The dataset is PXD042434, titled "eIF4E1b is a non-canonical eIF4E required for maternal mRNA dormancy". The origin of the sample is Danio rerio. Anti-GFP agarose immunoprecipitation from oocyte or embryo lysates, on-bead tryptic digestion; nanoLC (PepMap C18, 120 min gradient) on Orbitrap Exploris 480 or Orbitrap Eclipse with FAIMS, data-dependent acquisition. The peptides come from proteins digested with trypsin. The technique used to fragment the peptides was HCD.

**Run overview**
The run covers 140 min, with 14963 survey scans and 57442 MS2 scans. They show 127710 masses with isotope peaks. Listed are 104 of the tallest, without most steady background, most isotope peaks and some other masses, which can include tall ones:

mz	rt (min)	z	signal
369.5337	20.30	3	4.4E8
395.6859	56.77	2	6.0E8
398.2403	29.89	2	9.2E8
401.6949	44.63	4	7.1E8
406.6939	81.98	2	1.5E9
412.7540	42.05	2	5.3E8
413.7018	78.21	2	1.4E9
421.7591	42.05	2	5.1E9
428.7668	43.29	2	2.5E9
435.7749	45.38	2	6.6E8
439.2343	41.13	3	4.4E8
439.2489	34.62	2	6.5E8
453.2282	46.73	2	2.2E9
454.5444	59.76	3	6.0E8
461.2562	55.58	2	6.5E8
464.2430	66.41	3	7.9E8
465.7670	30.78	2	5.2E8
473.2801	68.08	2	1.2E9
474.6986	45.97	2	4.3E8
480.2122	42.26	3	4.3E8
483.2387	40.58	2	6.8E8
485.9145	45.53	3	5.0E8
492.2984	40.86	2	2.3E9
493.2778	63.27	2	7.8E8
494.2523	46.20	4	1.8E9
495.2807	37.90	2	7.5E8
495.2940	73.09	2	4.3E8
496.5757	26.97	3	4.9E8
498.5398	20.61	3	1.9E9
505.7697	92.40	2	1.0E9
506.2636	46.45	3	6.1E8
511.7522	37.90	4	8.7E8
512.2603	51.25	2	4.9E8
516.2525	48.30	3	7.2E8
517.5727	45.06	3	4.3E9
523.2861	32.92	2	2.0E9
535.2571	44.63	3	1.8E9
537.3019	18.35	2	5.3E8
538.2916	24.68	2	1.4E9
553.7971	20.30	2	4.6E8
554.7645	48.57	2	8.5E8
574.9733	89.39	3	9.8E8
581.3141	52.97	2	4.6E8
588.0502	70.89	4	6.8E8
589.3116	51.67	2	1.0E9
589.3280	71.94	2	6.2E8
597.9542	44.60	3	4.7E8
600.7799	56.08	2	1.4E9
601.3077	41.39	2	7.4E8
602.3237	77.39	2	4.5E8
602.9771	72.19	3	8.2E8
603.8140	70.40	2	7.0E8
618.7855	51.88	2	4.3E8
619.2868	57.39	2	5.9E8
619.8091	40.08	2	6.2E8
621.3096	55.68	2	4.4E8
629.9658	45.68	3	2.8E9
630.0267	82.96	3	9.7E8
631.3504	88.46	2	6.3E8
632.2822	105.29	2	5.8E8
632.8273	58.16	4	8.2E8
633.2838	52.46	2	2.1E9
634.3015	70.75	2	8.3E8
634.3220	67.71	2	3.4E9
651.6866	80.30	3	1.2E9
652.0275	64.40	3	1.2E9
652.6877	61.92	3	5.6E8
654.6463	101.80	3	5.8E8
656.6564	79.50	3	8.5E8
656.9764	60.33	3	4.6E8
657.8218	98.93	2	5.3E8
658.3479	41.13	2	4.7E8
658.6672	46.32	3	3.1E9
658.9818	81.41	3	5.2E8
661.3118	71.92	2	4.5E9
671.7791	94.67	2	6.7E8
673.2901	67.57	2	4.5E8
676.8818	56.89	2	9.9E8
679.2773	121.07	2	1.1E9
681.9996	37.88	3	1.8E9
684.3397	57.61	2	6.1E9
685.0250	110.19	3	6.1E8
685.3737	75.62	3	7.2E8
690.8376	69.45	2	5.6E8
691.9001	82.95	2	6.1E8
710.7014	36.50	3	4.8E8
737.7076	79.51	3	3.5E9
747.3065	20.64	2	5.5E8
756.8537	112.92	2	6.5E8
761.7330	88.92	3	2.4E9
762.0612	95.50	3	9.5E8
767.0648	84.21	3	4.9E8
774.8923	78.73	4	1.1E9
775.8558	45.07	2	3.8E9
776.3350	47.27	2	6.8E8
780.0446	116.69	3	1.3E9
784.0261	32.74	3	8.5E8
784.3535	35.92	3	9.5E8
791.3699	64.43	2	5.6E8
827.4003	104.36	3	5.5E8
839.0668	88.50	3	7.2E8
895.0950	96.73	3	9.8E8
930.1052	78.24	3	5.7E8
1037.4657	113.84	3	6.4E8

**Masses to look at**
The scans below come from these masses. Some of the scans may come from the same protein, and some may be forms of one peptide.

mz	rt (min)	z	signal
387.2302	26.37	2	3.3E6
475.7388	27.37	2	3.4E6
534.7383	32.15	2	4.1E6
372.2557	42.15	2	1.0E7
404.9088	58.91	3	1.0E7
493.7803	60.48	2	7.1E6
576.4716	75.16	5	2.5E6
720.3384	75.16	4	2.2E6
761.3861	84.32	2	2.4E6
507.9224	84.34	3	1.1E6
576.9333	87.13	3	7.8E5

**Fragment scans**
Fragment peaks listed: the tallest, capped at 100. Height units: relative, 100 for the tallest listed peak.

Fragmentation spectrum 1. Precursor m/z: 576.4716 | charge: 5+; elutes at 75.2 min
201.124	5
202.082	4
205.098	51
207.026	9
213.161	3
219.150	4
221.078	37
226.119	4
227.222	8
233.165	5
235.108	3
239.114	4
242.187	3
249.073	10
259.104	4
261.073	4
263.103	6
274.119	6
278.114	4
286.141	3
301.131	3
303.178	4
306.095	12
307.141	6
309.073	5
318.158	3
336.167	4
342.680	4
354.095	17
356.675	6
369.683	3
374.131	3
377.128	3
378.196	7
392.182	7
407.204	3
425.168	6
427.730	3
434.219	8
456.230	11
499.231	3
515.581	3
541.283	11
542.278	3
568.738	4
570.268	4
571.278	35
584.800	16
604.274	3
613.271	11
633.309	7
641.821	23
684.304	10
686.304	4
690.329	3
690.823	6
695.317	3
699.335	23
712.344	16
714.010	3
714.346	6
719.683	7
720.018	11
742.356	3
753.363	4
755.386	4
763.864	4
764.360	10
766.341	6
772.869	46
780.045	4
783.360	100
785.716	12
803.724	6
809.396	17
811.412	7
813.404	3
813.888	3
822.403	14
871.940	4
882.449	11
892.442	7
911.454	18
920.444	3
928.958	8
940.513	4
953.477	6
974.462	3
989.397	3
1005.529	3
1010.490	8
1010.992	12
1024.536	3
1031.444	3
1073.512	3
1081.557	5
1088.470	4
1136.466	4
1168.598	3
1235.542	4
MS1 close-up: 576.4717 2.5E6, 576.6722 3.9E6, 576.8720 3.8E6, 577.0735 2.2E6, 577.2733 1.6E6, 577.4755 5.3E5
Best hit: FGC[+45.9877]VAPTHYNVVFDNSGLKPDHMQR (90%)
Protein: Piwi-like protein 1 (piwil1, Q8UVX0)
Fragment annotation: y(2) (303.178); y(3) (434.219); y(4) (571.278); y(4) 2+ (286.141); y(5) (686.304); y(6) (783.360); y(6) 2+ (392.182); y(7) (911.454); y(7) 2+ (456.230); y(8) (1024.536); y(9) (1081.557); y(9) 2+ (541.283); y(10) (1168.598); y(10) 2+ (584.800); y(11) 2+ (641.821); y(12) 2+ (699.335); y(13) 2+ (772.869); y(13) 3+ (515.581); y(14) 2+ (822.403); y(15) 2+ (871.940); y(16) 2+ (928.958); y(17) 2+ (1010.490); y(18) 3+ (719.683); y(19) 3+ (753.363); y(20) 3+ (785.716); y(21) 3+ (809.396); b(2) (205.098); b(3) (354.095); b(10) (1136.466); b(10) 2+ (568.738); b(11) (1235.542); y(11)-NH3 2+ (633.309); y(12)-H2O 2+ (690.329); y(12)-NH3 2+ (690.823); y(13)-H2O 2+ (763.864); y(13)-NH3 2+ (764.360); y(14)-H2O 2+ (813.404); y(14)-NH3 2+ (813.888); y(16)-NH3 2+ (920.444); internal NS (202.082); internal GC[+45.9877] (207.026); internal C[+45.9877]V-CO (221.078); internal FD-CO (235.108); internal TH (239.114); internal LK (242.187); internal C[+45.9877]V (249.073); internal NSG (259.104); internal FD (263.103); internal YN (278.114); internal HY (301.131); internal GC[+45.9877]V (306.095); internal PTH-H2O (318.158); internal PTH (336.167); internal DNSG (374.131); internal APTH (407.204); internal PTHY (499.231); internal PTHYN (613.271); internal PTHYNV (712.344); y(18) 3+ iso1 (720.018); y(17) 2+ iso1 (1010.992)

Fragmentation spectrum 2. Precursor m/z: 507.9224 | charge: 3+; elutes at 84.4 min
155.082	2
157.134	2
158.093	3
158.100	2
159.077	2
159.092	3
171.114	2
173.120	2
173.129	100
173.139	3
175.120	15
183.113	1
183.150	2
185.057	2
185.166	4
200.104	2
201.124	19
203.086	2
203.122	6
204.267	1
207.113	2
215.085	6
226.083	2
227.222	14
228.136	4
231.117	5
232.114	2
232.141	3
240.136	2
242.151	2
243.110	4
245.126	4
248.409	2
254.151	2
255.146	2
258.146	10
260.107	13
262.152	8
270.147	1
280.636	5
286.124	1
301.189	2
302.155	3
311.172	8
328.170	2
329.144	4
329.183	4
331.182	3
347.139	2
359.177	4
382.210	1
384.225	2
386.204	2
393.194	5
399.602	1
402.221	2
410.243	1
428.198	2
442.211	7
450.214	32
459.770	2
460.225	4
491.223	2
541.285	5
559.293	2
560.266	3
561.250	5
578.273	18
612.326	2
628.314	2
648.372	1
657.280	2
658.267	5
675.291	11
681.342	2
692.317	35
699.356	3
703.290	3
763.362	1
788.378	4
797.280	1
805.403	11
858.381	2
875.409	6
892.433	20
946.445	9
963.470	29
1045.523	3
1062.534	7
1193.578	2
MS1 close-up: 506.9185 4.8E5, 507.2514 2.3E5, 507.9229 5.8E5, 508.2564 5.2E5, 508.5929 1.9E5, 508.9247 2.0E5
Best hit: SIGAMVASLNQGMSR (99%)
Protein: Piwi-like protein 1 (piwil1, Q8UVX0)
Fragment annotation: y(1) (175.120); y(2) (262.152); y(3) (393.194); y(4) (450.214); y(5) (578.273); y(6) (692.317); y(7) (805.403); y(8) (892.433); y(9) (963.470); y(10) (1062.534); y(11) (1193.578); b(2) (201.124); b(3) (258.146); b(4) (329.183); b(5) (460.225); b(6) (559.293); y(1)-NH3 (158.093); y(2)-NH3 (245.126); y(5)-H2O (560.266); y(5)-NH3 (561.250); y(5)-H2O 2+ (280.636); y(6)-NH3 (675.291); y(7)-NH3 (788.378); y(8)-NH3 (875.409); y(9)-NH3 (946.445); b(2)-H2O (183.113); b(3)-H2O (240.136); b(4)-H2O (311.172); b(5)-H2O (442.211); b(6)-H2O (541.285); b(8)-H2O (699.356); a(2) (173.129); a(4) (301.189); internal AS (159.077); internal IG (171.114); internal AM (203.086); internal MV-CO (203.122); internal LN (228.136); internal MV (231.117); internal IGA (242.151); internal NQ (243.110); internal GAM (260.107); internal AMV (302.155); internal GAMV (359.177); internal ASLN (386.204)

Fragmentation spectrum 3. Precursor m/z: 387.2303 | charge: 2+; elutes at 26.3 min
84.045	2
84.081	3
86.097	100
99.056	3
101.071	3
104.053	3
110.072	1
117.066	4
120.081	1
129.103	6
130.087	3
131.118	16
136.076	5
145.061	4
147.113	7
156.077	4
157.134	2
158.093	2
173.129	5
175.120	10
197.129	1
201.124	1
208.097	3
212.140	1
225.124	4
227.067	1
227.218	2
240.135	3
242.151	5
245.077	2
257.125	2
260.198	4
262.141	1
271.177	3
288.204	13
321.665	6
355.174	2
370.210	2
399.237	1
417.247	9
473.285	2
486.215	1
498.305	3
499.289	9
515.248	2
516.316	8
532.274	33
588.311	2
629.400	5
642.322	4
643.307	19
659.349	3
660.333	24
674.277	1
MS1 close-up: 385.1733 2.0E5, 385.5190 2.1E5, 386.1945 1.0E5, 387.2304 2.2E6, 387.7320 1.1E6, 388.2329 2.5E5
Best hit: GSLQGALK (60%)
Protein: Piwi-like protein 1 (piwil1, Q8UVX0), if the peptide is right
Fragment annotation: y(1) (147.113); y(2) (260.198); y(5) (516.316); y(6) (629.400); b(2) (145.061); y(1)-H2O (129.103); y(1)-NH3 (130.087); y(5)-NH3 (499.289); b(3)-H2O (240.135); a(2) (117.066); internal GAL (242.151); internal QGA (257.125); internal LQGA (370.210); immonium Q-NH3 (84.045); immonium K-NH3 (84.081); immonium L/I (86.097); immonium Q (101.071)

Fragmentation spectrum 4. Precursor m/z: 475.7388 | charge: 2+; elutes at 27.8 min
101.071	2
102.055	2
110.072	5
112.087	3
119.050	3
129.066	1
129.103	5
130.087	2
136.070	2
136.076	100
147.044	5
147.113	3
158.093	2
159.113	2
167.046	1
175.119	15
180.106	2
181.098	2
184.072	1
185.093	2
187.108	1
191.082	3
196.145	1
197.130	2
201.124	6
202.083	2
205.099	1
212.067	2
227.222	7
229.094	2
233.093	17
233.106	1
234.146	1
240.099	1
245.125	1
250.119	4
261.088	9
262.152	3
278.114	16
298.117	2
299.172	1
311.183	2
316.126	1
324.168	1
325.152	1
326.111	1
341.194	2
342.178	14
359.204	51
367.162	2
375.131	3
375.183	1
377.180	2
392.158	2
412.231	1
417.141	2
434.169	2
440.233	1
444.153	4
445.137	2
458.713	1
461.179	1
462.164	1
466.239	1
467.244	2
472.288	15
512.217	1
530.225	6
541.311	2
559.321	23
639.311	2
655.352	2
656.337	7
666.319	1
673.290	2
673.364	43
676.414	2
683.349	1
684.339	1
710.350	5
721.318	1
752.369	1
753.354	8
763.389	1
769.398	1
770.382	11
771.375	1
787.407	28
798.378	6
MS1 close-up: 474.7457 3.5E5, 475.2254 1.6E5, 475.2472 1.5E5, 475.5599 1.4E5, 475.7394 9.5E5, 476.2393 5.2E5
Best hit: YNNSLPSR (99%)
Protein: Piwi-like protein 1 (piwil1, Q8UVX0)
Fragment annotation: y(1) (175.119); y(2) (262.152); y(3) (359.204); y(4) (472.288); y(5) (559.321); y(6) (673.364); y(7) (787.407); b(2) (278.114); b(3) (392.158); y(1)-NH3 (158.093); y(2)-NH3 (245.125); y(3)-H2O (341.194); y(3)-NH3 (342.178); y(5)-H2O (541.311); y(6)-H2O (655.352); y(6)-NH3 (656.337); y(7)-H2O (769.398); y(7)-NH3 (770.382); b(2)-NH3 (261.088); b(3)-NH3 (375.131); b(4)-H2O (461.179); b(4)-NH3 (462.164); a(2) (250.119); internal NS-H2O (184.072); internal PS (185.093); internal SL (201.124); internal NS (202.083); internal NN (229.094); internal NNS-H2O (298.117); internal NNS (316.126); immonium R-NH3 (112.087); immonium Y (136.076)

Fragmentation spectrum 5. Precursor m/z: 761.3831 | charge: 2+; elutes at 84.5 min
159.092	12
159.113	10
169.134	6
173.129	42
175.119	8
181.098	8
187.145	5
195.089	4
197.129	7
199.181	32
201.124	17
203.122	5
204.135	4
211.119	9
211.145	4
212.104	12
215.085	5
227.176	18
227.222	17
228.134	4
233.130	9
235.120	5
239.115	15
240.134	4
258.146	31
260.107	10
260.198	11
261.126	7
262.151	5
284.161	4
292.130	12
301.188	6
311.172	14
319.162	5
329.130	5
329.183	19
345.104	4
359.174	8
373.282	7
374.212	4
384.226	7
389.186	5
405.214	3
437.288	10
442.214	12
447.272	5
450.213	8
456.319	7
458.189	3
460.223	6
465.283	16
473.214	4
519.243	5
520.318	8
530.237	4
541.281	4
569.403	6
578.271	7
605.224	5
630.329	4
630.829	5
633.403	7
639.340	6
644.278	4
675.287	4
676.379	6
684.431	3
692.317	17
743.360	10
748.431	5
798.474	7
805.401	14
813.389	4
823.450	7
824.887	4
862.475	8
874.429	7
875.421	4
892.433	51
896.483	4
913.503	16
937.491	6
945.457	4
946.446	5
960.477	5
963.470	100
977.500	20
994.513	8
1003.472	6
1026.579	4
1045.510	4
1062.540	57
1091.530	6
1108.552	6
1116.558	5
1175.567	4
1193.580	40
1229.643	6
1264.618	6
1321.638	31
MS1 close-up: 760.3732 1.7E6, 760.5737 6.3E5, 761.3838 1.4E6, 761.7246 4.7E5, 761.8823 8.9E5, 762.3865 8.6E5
The same neutral mass as scan 2, in a different charge state and at about the same time. The peaks in common include that scan's y(4), y(5), y(6), y(7), y(8), y(9), y(10) and y(11).
Best hit: SIGAMVASLNQGMSR (99%)
Protein: Piwi-like protein 1 (piwil1, Q8UVX0)
Fragment annotation: y(1) (175.119); y(2) (262.151); y(4) (450.213); y(5) (578.271); y(6) (692.317); y(7) (805.401); y(8) (892.433); y(9) (963.470); y(10) (1062.540); y(11) (1193.580); y(12) (1264.618); y(13) (1321.638); b(2) (201.124); b(3) (258.146); b(4) (329.183); b(5) (460.223); b(7) (630.329); y(6)-NH3 (675.287); y(8)-H2O (874.429); y(9)-H2O (945.457); y(9)-NH3 (946.446); y(10)-NH3 (1045.510); y(11)-H2O (1175.567); b(3)-H2O (240.134); b(4)-H2O (311.172); b(5)-H2O (442.214); b(6)-H2O (541.281); a(2) (173.129); a(4) (301.188); internal LN (228.134); internal GAM (260.107); internal GAMV (359.174); internal MVAS (389.186)

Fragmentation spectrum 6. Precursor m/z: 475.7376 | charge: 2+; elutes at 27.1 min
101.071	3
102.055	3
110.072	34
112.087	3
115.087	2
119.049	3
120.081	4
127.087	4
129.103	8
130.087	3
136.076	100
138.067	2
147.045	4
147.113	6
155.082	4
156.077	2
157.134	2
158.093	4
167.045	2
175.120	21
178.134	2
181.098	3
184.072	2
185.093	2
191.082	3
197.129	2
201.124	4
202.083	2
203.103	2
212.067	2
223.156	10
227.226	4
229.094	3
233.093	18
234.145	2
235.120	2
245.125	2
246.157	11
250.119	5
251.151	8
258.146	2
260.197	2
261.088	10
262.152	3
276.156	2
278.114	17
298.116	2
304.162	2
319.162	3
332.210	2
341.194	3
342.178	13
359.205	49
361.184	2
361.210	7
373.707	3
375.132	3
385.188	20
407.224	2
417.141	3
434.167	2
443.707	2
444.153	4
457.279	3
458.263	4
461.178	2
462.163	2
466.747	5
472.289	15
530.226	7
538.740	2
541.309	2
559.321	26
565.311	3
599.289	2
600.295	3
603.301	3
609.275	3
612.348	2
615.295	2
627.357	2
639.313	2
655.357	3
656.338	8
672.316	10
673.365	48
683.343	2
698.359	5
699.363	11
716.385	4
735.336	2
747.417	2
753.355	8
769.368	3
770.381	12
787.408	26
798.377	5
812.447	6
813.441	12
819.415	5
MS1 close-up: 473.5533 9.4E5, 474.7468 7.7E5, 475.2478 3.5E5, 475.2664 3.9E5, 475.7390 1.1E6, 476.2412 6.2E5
The same precursor as scan 4. Shared peaks include that scan's b(2), y(1), y(2), y(3), y(4), y(5), y(6) and y(7).
Best hit: YNNSLPSR (99%)
Protein: Piwi-like protein 1 (piwil1, Q8UVX0)
Fragment annotation: y(1) (175.120); y(2) (262.152); y(3) (359.205); y(4) (472.289); y(5) (559.321); y(6) (673.365); y(7) (787.408); b(2) (278.114); y(1)-NH3 (158.093); y(2)-NH3 (245.125); y(3)-H2O (341.194); y(3)-NH3 (342.178); y(5)-H2O (541.309); y(6)-H2O (655.357); y(6)-NH3 (656.338); y(7)-NH3 (770.381); b(2)-NH3 (261.088); b(3)-NH3 (375.132); b(4)-H2O (461.178); b(4)-NH3 (462.163); a(2) (250.119); internal NS-H2O (184.072); internal PS (185.093); internal SL (201.124); internal NS (202.083); internal NN (229.094); immonium R-NH3 (112.087); immonium Y (136.076)

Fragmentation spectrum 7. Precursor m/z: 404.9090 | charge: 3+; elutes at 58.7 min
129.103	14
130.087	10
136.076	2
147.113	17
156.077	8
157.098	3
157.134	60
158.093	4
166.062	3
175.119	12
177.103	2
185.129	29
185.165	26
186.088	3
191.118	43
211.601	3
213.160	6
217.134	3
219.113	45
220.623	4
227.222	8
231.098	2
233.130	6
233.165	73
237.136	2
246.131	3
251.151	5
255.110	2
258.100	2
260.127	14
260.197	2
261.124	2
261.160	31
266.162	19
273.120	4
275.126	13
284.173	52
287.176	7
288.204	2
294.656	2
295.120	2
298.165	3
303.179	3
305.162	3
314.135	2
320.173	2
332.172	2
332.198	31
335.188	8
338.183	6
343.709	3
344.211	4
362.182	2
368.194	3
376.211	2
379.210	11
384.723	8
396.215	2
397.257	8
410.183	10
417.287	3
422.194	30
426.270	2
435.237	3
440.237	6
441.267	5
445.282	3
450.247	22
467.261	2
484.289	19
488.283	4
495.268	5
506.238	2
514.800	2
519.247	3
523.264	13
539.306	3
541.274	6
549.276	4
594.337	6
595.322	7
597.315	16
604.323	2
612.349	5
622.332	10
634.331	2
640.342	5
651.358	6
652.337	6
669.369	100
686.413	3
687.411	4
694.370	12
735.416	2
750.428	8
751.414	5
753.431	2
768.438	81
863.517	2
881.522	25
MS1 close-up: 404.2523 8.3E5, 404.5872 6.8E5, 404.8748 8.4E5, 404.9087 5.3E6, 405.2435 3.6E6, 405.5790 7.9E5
Best hit: LAFLVGQSIHK (99%)
Protein: Piwi-like protein 1 (piwil1, Q8UVX0)
Fragment annotation: y(1) (147.113); y(2) (284.173); y(3) (397.257); y(4) (484.289); y(5) (612.349); y(6) (669.369); y(6) 2+ (335.188); y(7) (768.438); y(7) 2+ (384.723); y(8) (881.522); y(8) 2+ (441.267); y(9) 2+ (514.800); b(2) (185.129); b(3) (332.198); b(4) (445.282); y(1)-H2O (129.103); y(1)-NH3 (130.087); y(2)-H2O (266.162); y(4)-NH3 (467.261); y(5)-H2O (594.337); y(5)-NH3 (595.322); y(5)-NH3 2+ (298.165); y(6)-H2O (651.358); y(6)-NH3 (652.337); y(7)-H2O (750.428); y(7)-NH3 (751.414); y(7)-NH3 2+ (376.211); y(8)-H2O (863.517); a(2) (157.134); a(4) (417.287); internal VG (157.098); internal GQ-CO (158.093); internal LV-CO (185.165); internal GQ (186.088); internal AF-CO (191.118); internal LV (213.160); internal AF (219.113); internal FL-CO (233.165); internal IH (251.151); internal GQS-H2O (255.110); internal FL (261.160); internal GQS (273.120); internal SIH-H2O (320.173); internal SIH (338.183)

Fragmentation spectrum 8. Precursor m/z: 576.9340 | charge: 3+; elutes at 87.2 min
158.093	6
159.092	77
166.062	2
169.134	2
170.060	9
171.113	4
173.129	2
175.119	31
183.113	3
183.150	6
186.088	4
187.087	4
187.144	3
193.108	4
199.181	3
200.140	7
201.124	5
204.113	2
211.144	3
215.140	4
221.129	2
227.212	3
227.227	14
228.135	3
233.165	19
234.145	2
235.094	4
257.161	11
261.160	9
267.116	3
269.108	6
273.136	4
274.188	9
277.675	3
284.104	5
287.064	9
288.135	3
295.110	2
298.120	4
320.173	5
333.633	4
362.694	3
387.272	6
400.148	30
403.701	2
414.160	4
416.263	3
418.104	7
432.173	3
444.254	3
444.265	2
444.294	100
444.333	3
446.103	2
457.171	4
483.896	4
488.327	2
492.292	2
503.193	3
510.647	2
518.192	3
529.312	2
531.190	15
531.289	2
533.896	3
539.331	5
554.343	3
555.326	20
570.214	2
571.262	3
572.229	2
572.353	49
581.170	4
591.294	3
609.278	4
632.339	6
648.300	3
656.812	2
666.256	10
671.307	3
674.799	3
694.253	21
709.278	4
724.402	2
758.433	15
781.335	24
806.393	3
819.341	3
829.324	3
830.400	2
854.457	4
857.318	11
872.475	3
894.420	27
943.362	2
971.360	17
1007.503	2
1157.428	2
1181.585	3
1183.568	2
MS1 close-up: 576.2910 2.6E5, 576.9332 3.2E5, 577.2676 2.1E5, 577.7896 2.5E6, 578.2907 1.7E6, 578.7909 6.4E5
Best hit: LC[+45.9877]HMYYNWQGIVR (90%)
Protein: Piwi-like protein 1 (piwil1, Q8UVX0)
Fragment annotation: y(1) (175.119); y(2) (274.188); y(3) (387.272); y(4) (444.294); y(5) (572.353); y(6) (758.433); y(7) (872.475); b(3) (400.148); b(4) (531.190); b(5) (694.253); b(6) (857.318); b(7) (971.360); y(1)-NH3 (158.093); y(2)-NH3 (257.161); y(5)-NH3 (555.326); y(9)-NH3 (1181.585); y(9)-NH3 2+ (591.294); y(10)-NH3 2+ (656.812); b(8)-H2O 2+ (570.214); a(2) (235.094); a(4) (503.193); a(5) (666.256); a(6) (829.324); a(7) (943.362); precursor-NH3 3+ (571.262); internal GI (171.113); internal QG (186.088); internal MY-CO (267.116); internal HM (269.108); internal C[+45.9877]H (287.064); internal MY (295.110); internal C[+45.9877]HM (418.104); internal HMY (432.173); internal C[+45.9877]HMY (581.170); immonium W (159.092)

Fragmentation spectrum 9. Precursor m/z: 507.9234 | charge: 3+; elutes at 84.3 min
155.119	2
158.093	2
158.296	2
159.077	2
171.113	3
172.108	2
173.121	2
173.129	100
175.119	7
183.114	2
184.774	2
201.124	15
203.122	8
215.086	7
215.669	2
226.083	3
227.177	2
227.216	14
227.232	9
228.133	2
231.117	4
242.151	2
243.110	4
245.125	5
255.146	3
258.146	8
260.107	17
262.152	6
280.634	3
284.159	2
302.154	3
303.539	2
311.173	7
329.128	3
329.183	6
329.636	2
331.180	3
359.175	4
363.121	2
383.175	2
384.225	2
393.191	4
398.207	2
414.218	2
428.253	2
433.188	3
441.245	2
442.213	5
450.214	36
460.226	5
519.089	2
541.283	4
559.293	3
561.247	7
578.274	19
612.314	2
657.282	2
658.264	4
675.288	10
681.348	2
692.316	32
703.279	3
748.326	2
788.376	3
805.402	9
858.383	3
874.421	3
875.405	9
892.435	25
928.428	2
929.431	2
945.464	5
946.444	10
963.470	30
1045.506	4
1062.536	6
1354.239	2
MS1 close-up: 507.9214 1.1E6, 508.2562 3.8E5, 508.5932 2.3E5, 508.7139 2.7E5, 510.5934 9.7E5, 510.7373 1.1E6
Same precursor as scan 2 and at about the same time. The peaks in common include that scan's y(3), y(4), y(5), y(6), y(7), y(8), y(9) and y(10).
Best hit: SIGAMVASLNQGMSR (99%)
Protein: Piwi-like protein 1 (piwil1, Q8UVX0)
Fragment annotation: y(1) (175.119); y(2) (262.152); y(3) (393.191); y(4) (450.214); y(5) (578.274); y(6) (692.316); y(7) (805.402); y(8) (892.435); y(9) (963.470); y(10) (1062.536); b(2) (201.124); b(3) (258.146); b(4) (329.183); b(5) (460.226); b(6) (559.293); y(1)-NH3 (158.093); y(2)-NH3 (245.125); y(4)-NH3 (433.188); y(5)-NH3 (561.247); y(5)-H2O 2+ (280.634); y(6)-NH3 (675.288); y(7)-NH3 (788.376); y(8)-H2O (874.421); y(8)-NH3 (875.405); y(9)-H2O (945.464); y(9)-NH3 (946.444); y(10)-NH3 (1045.506); b(2)-H2O (183.114); b(4)-H2O (311.173); b(5)-H2O (442.213); b(6)-H2O (541.283); b(7)-H2O (612.314); a(2) (173.129); internal AS (159.077); internal IG (171.113); internal MV-CO (203.122); internal LN (228.133); internal MV (231.117); internal IGA (242.151); internal NQ (243.110); internal GAM (260.107); internal AMV (302.154); internal GAMV (359.175)

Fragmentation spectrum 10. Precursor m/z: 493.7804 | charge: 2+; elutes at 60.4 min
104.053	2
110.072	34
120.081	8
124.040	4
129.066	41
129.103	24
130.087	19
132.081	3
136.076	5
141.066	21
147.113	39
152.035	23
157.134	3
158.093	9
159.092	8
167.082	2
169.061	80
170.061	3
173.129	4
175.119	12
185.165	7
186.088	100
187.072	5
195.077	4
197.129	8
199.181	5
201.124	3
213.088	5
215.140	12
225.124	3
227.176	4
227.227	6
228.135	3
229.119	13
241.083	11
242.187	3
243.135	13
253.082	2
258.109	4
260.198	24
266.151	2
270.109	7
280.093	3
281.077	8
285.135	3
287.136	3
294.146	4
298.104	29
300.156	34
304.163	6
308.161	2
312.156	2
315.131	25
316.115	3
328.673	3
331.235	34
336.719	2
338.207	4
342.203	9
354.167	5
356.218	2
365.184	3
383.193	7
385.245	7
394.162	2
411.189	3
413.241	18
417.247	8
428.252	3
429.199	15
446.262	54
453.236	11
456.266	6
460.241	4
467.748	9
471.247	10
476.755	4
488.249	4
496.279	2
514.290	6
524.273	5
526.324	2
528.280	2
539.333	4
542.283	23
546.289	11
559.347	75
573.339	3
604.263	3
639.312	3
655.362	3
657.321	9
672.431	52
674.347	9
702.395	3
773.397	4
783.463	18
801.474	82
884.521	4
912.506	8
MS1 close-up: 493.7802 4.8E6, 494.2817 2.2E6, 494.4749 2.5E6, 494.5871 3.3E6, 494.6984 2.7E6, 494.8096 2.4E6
Best hit: GQEIIDALK (99%)
Protein: Piwi-like protein 1 (piwil1, Q8UVX0)
Fragment annotation: y(1) (147.113); y(2) (260.198); y(3) (331.235); y(4) (446.262); y(5) (559.347); y(6) (672.431); y(6) 2+ (336.719); y(7) (801.474); b(2) (186.088); b(3) (315.131); y(1)-H2O (129.103); y(1)-NH3 (130.087); y(2)-H2O (242.187); y(4)-H2O (428.252); y(7)-H2O (783.463); y(8)-NH3 (912.506); y(8)-H2O 2+ (456.266); b(2)-NH3 (169.061); b(3)-NH3 (298.104); b(4)-NH3 (411.189); b(5)-NH3 (524.273); a(2) (158.093); a(3) (287.136); internal DA (187.072); internal II-CO (199.181); internal ID-CO (201.124); internal EI-CO (215.140); internal EI-H2O (225.124); internal II (227.176); internal ID (229.119); internal EI (243.135); internal QE (258.109); internal IDA (300.156); internal EII-H2O (338.207); internal IID (342.203); internal EII (356.218); internal IIDA (413.241); internal EIID (471.247)

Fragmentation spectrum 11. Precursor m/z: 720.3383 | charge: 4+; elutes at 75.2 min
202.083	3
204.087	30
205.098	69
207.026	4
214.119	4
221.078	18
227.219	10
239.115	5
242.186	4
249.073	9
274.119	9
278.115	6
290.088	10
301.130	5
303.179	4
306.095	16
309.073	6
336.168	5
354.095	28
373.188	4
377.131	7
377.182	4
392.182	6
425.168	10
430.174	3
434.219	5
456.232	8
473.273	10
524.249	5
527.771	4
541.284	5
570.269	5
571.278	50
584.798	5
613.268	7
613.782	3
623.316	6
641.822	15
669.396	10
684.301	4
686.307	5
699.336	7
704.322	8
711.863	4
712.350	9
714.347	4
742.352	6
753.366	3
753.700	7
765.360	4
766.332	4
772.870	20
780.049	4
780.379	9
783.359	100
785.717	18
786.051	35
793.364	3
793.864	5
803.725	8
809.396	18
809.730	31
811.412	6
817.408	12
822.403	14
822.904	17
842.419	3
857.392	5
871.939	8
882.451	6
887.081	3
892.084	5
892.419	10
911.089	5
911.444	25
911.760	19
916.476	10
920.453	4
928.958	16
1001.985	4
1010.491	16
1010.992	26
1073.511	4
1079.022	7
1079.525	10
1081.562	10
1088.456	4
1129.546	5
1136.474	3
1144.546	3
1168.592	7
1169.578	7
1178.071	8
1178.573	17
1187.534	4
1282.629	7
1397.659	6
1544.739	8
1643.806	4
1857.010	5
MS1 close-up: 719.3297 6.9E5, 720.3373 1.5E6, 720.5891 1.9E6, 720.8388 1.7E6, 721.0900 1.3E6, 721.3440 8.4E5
Same neutral mass as scan 1, in a different charge state and at about the same time. The peaks in common include that scan's y(13) 2+, y(14) 2+, y(15) 2+, y(16) 2+, y(17) 2+, y(19) 3+, y(20) 3+ and y(21) 3+.
Best hit: FGC[+45.9877]VAPTHYNVVFDNSGLKPDHMQR (90%)
Protein: Piwi-like protein 1 (piwil1, Q8UVX0)
Fragment annotation: y(2) (303.179); y(3) (434.219); y(4) (571.278); y(5) (686.307); y(6) (783.359); y(6) 2+ (392.182); y(7) 2+ (456.232); y(9) (1081.562); y(9) 2+ (541.284); y(10) (1168.592); y(10) 2+ (584.798); y(11) (1282.629); y(11) 2+ (641.822); y(12) (1397.659); y(12) 2+ (699.336); y(13) (1544.739); y(13) 2+ (772.870); y(14) (1643.806); y(14) 2+ (822.403); y(15) 2+ (871.939); y(16) 2+ (928.958); y(17) 2+ (1010.491); y(18) 2+ (1079.022); y(19) 2+ (1129.546); y(19) 3+ (753.366); y(20) 2+ (1178.071); y(20) 3+ (785.717); y(21) 3+ (809.396); y(22) 3+ (842.419); y(23) 3+ (892.084); y(24) 3+ (911.089); b(2) (205.098); b(3) (354.095); b(10) (1136.474); y(6)-NH3 (766.332); y(16)-NH3 2+ (920.453); y(17)-NH3 2+ (1001.985); internal NS (202.083); internal GC[+45.9877] (207.026); internal NV (214.119); internal C[+45.9877]V-CO (221.078); internal TH (239.115); internal LK (242.186); internal C[+45.9877]V (249.073); internal YN (278.115); internal HY (301.130); internal GC[+45.9877]V (306.095); internal PTH (336.168); internal GC[+45.9877]VA (377.131); internal YNV (377.182); y(19) 3+ iso1 (753.700); y(20) 3+ iso1 (786.051); y(21) 3+ iso1 (809.730); y(14) 2+ iso1 (822.904); y(23) 3+ iso1 (892.419); y(17) 2+ iso1 (1010.992); y(18) 2+ iso1 (1079.525); y(20) 2+ iso1 (1178.573)

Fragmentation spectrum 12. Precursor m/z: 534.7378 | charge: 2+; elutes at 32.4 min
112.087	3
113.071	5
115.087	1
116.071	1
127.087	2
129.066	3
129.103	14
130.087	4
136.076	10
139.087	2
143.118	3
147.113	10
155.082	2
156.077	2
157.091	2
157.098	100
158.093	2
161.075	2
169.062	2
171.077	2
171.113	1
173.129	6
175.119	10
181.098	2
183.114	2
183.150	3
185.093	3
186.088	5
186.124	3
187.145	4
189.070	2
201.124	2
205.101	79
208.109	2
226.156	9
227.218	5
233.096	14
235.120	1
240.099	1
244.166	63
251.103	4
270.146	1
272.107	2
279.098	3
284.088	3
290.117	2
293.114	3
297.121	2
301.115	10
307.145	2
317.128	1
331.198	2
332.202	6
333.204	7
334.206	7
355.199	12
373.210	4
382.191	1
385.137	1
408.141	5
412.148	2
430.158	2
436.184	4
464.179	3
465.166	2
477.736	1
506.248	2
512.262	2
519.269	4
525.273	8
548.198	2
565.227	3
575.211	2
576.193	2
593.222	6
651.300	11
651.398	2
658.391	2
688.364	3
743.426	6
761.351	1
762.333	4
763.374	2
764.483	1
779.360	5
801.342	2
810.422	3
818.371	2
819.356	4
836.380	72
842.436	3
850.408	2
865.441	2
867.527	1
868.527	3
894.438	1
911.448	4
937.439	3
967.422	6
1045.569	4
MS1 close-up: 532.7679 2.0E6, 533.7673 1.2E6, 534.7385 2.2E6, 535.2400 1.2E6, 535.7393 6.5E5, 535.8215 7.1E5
Best hit: TMGQDYEPK (99%)
Protein: Piwi-like protein 1 (piwil1, Q8UVX0)
Fragment annotation: y(1) (147.113); y(2) (244.166); y(3) (373.210); y(5) (651.300); y(6) (779.360); y(7) (836.380); y(8) (967.422); b(2) (233.096); b(3) (290.117); y(1)-H2O (129.103); y(1)-NH3 (130.087); y(2)-H2O (226.156); y(3)-H2O (355.199); y(6)-H2O (761.351); y(6)-NH3 (762.333); y(7)-H2O (818.371); y(7)-NH3 (819.356); b(3)-H2O (272.107); a(2) (205.101); internal GQ-CO (158.093); internal MG-CO (161.075); internal GQ (186.088); internal MG (189.070); internal DY-CO (251.103); internal DY (279.098); internal YE (293.114); internal GQD (301.115); internal MGQ (317.128); internal DYE (408.141); internal GQDY (464.179); immonium Y (136.076)

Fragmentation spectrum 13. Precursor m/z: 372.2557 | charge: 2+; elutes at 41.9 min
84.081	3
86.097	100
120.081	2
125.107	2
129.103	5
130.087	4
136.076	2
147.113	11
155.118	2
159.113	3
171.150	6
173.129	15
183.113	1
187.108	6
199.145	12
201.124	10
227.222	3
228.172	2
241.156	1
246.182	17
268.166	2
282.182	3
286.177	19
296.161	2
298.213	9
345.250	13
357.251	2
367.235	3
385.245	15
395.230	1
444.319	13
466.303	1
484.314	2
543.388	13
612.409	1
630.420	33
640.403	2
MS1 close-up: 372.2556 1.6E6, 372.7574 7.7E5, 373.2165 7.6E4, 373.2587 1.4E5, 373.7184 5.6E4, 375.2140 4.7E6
Best hit: LSVVVVK (99%)
Protein: Piwi-like protein 1 (piwil1, Q8UVX0)
Fragment annotation: y(1) (147.113); y(2) (246.182); y(3) (345.250); y(4) (444.319); y(5) (543.388); y(6) (630.420); b(2) (201.124); y(1)-H2O (129.103); y(1)-NH3 (130.087); y(2)-H2O (228.172); y(6)-H2O (612.409); b(2)-H2O (183.113); b(3)-H2O (282.182); a(2) (173.129); internal SV-CO (159.113); internal VV-CO (171.150); internal SV (187.108); internal VV (199.145); internal SVV-H2O (268.166); internal SVV (286.177); internal VVV (298.213); internal SVVV (385.245); immonium K-NH3 (84.081); immonium L/I (86.097)

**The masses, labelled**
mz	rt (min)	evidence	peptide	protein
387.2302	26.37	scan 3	GSLQGALK (uncertain)	piwil1, if the peptide is right
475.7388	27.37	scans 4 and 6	YNNSLPSR	piwil1
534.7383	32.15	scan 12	TMGQDYEPK	piwil1
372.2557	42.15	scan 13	LSVVVVK	piwil1
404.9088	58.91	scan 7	LAFLVGQSIHK	piwil1
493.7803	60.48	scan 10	GQEIIDALK	piwil1
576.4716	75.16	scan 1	FGC[+45.9877]VAPTHYNVVFDNSGLKPDHMQR	piwil1
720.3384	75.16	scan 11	FGC[+45.9877]VAPTHYNVVFDNSGLKPDHMQR	piwil1
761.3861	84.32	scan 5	SIGAMVASLNQGMSR	piwil1
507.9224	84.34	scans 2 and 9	SIGAMVASLNQGMSR	piwil1
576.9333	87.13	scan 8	LC[+45.9877]HMYYNWQGIVR	piwil1

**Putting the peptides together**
- Scans 1, 2, 4, 5, 6, 7, 8, 9, 10, 11, 12 and 13: 8 peptides of Piwi-like protein 1 (piwil1, Q8UVX0). These scans cover residues 640-654, 665-673, 686-693, 723-738, 783-807, 812-824 and 835-845 of its 858 residues. Scan 3 may belong here too.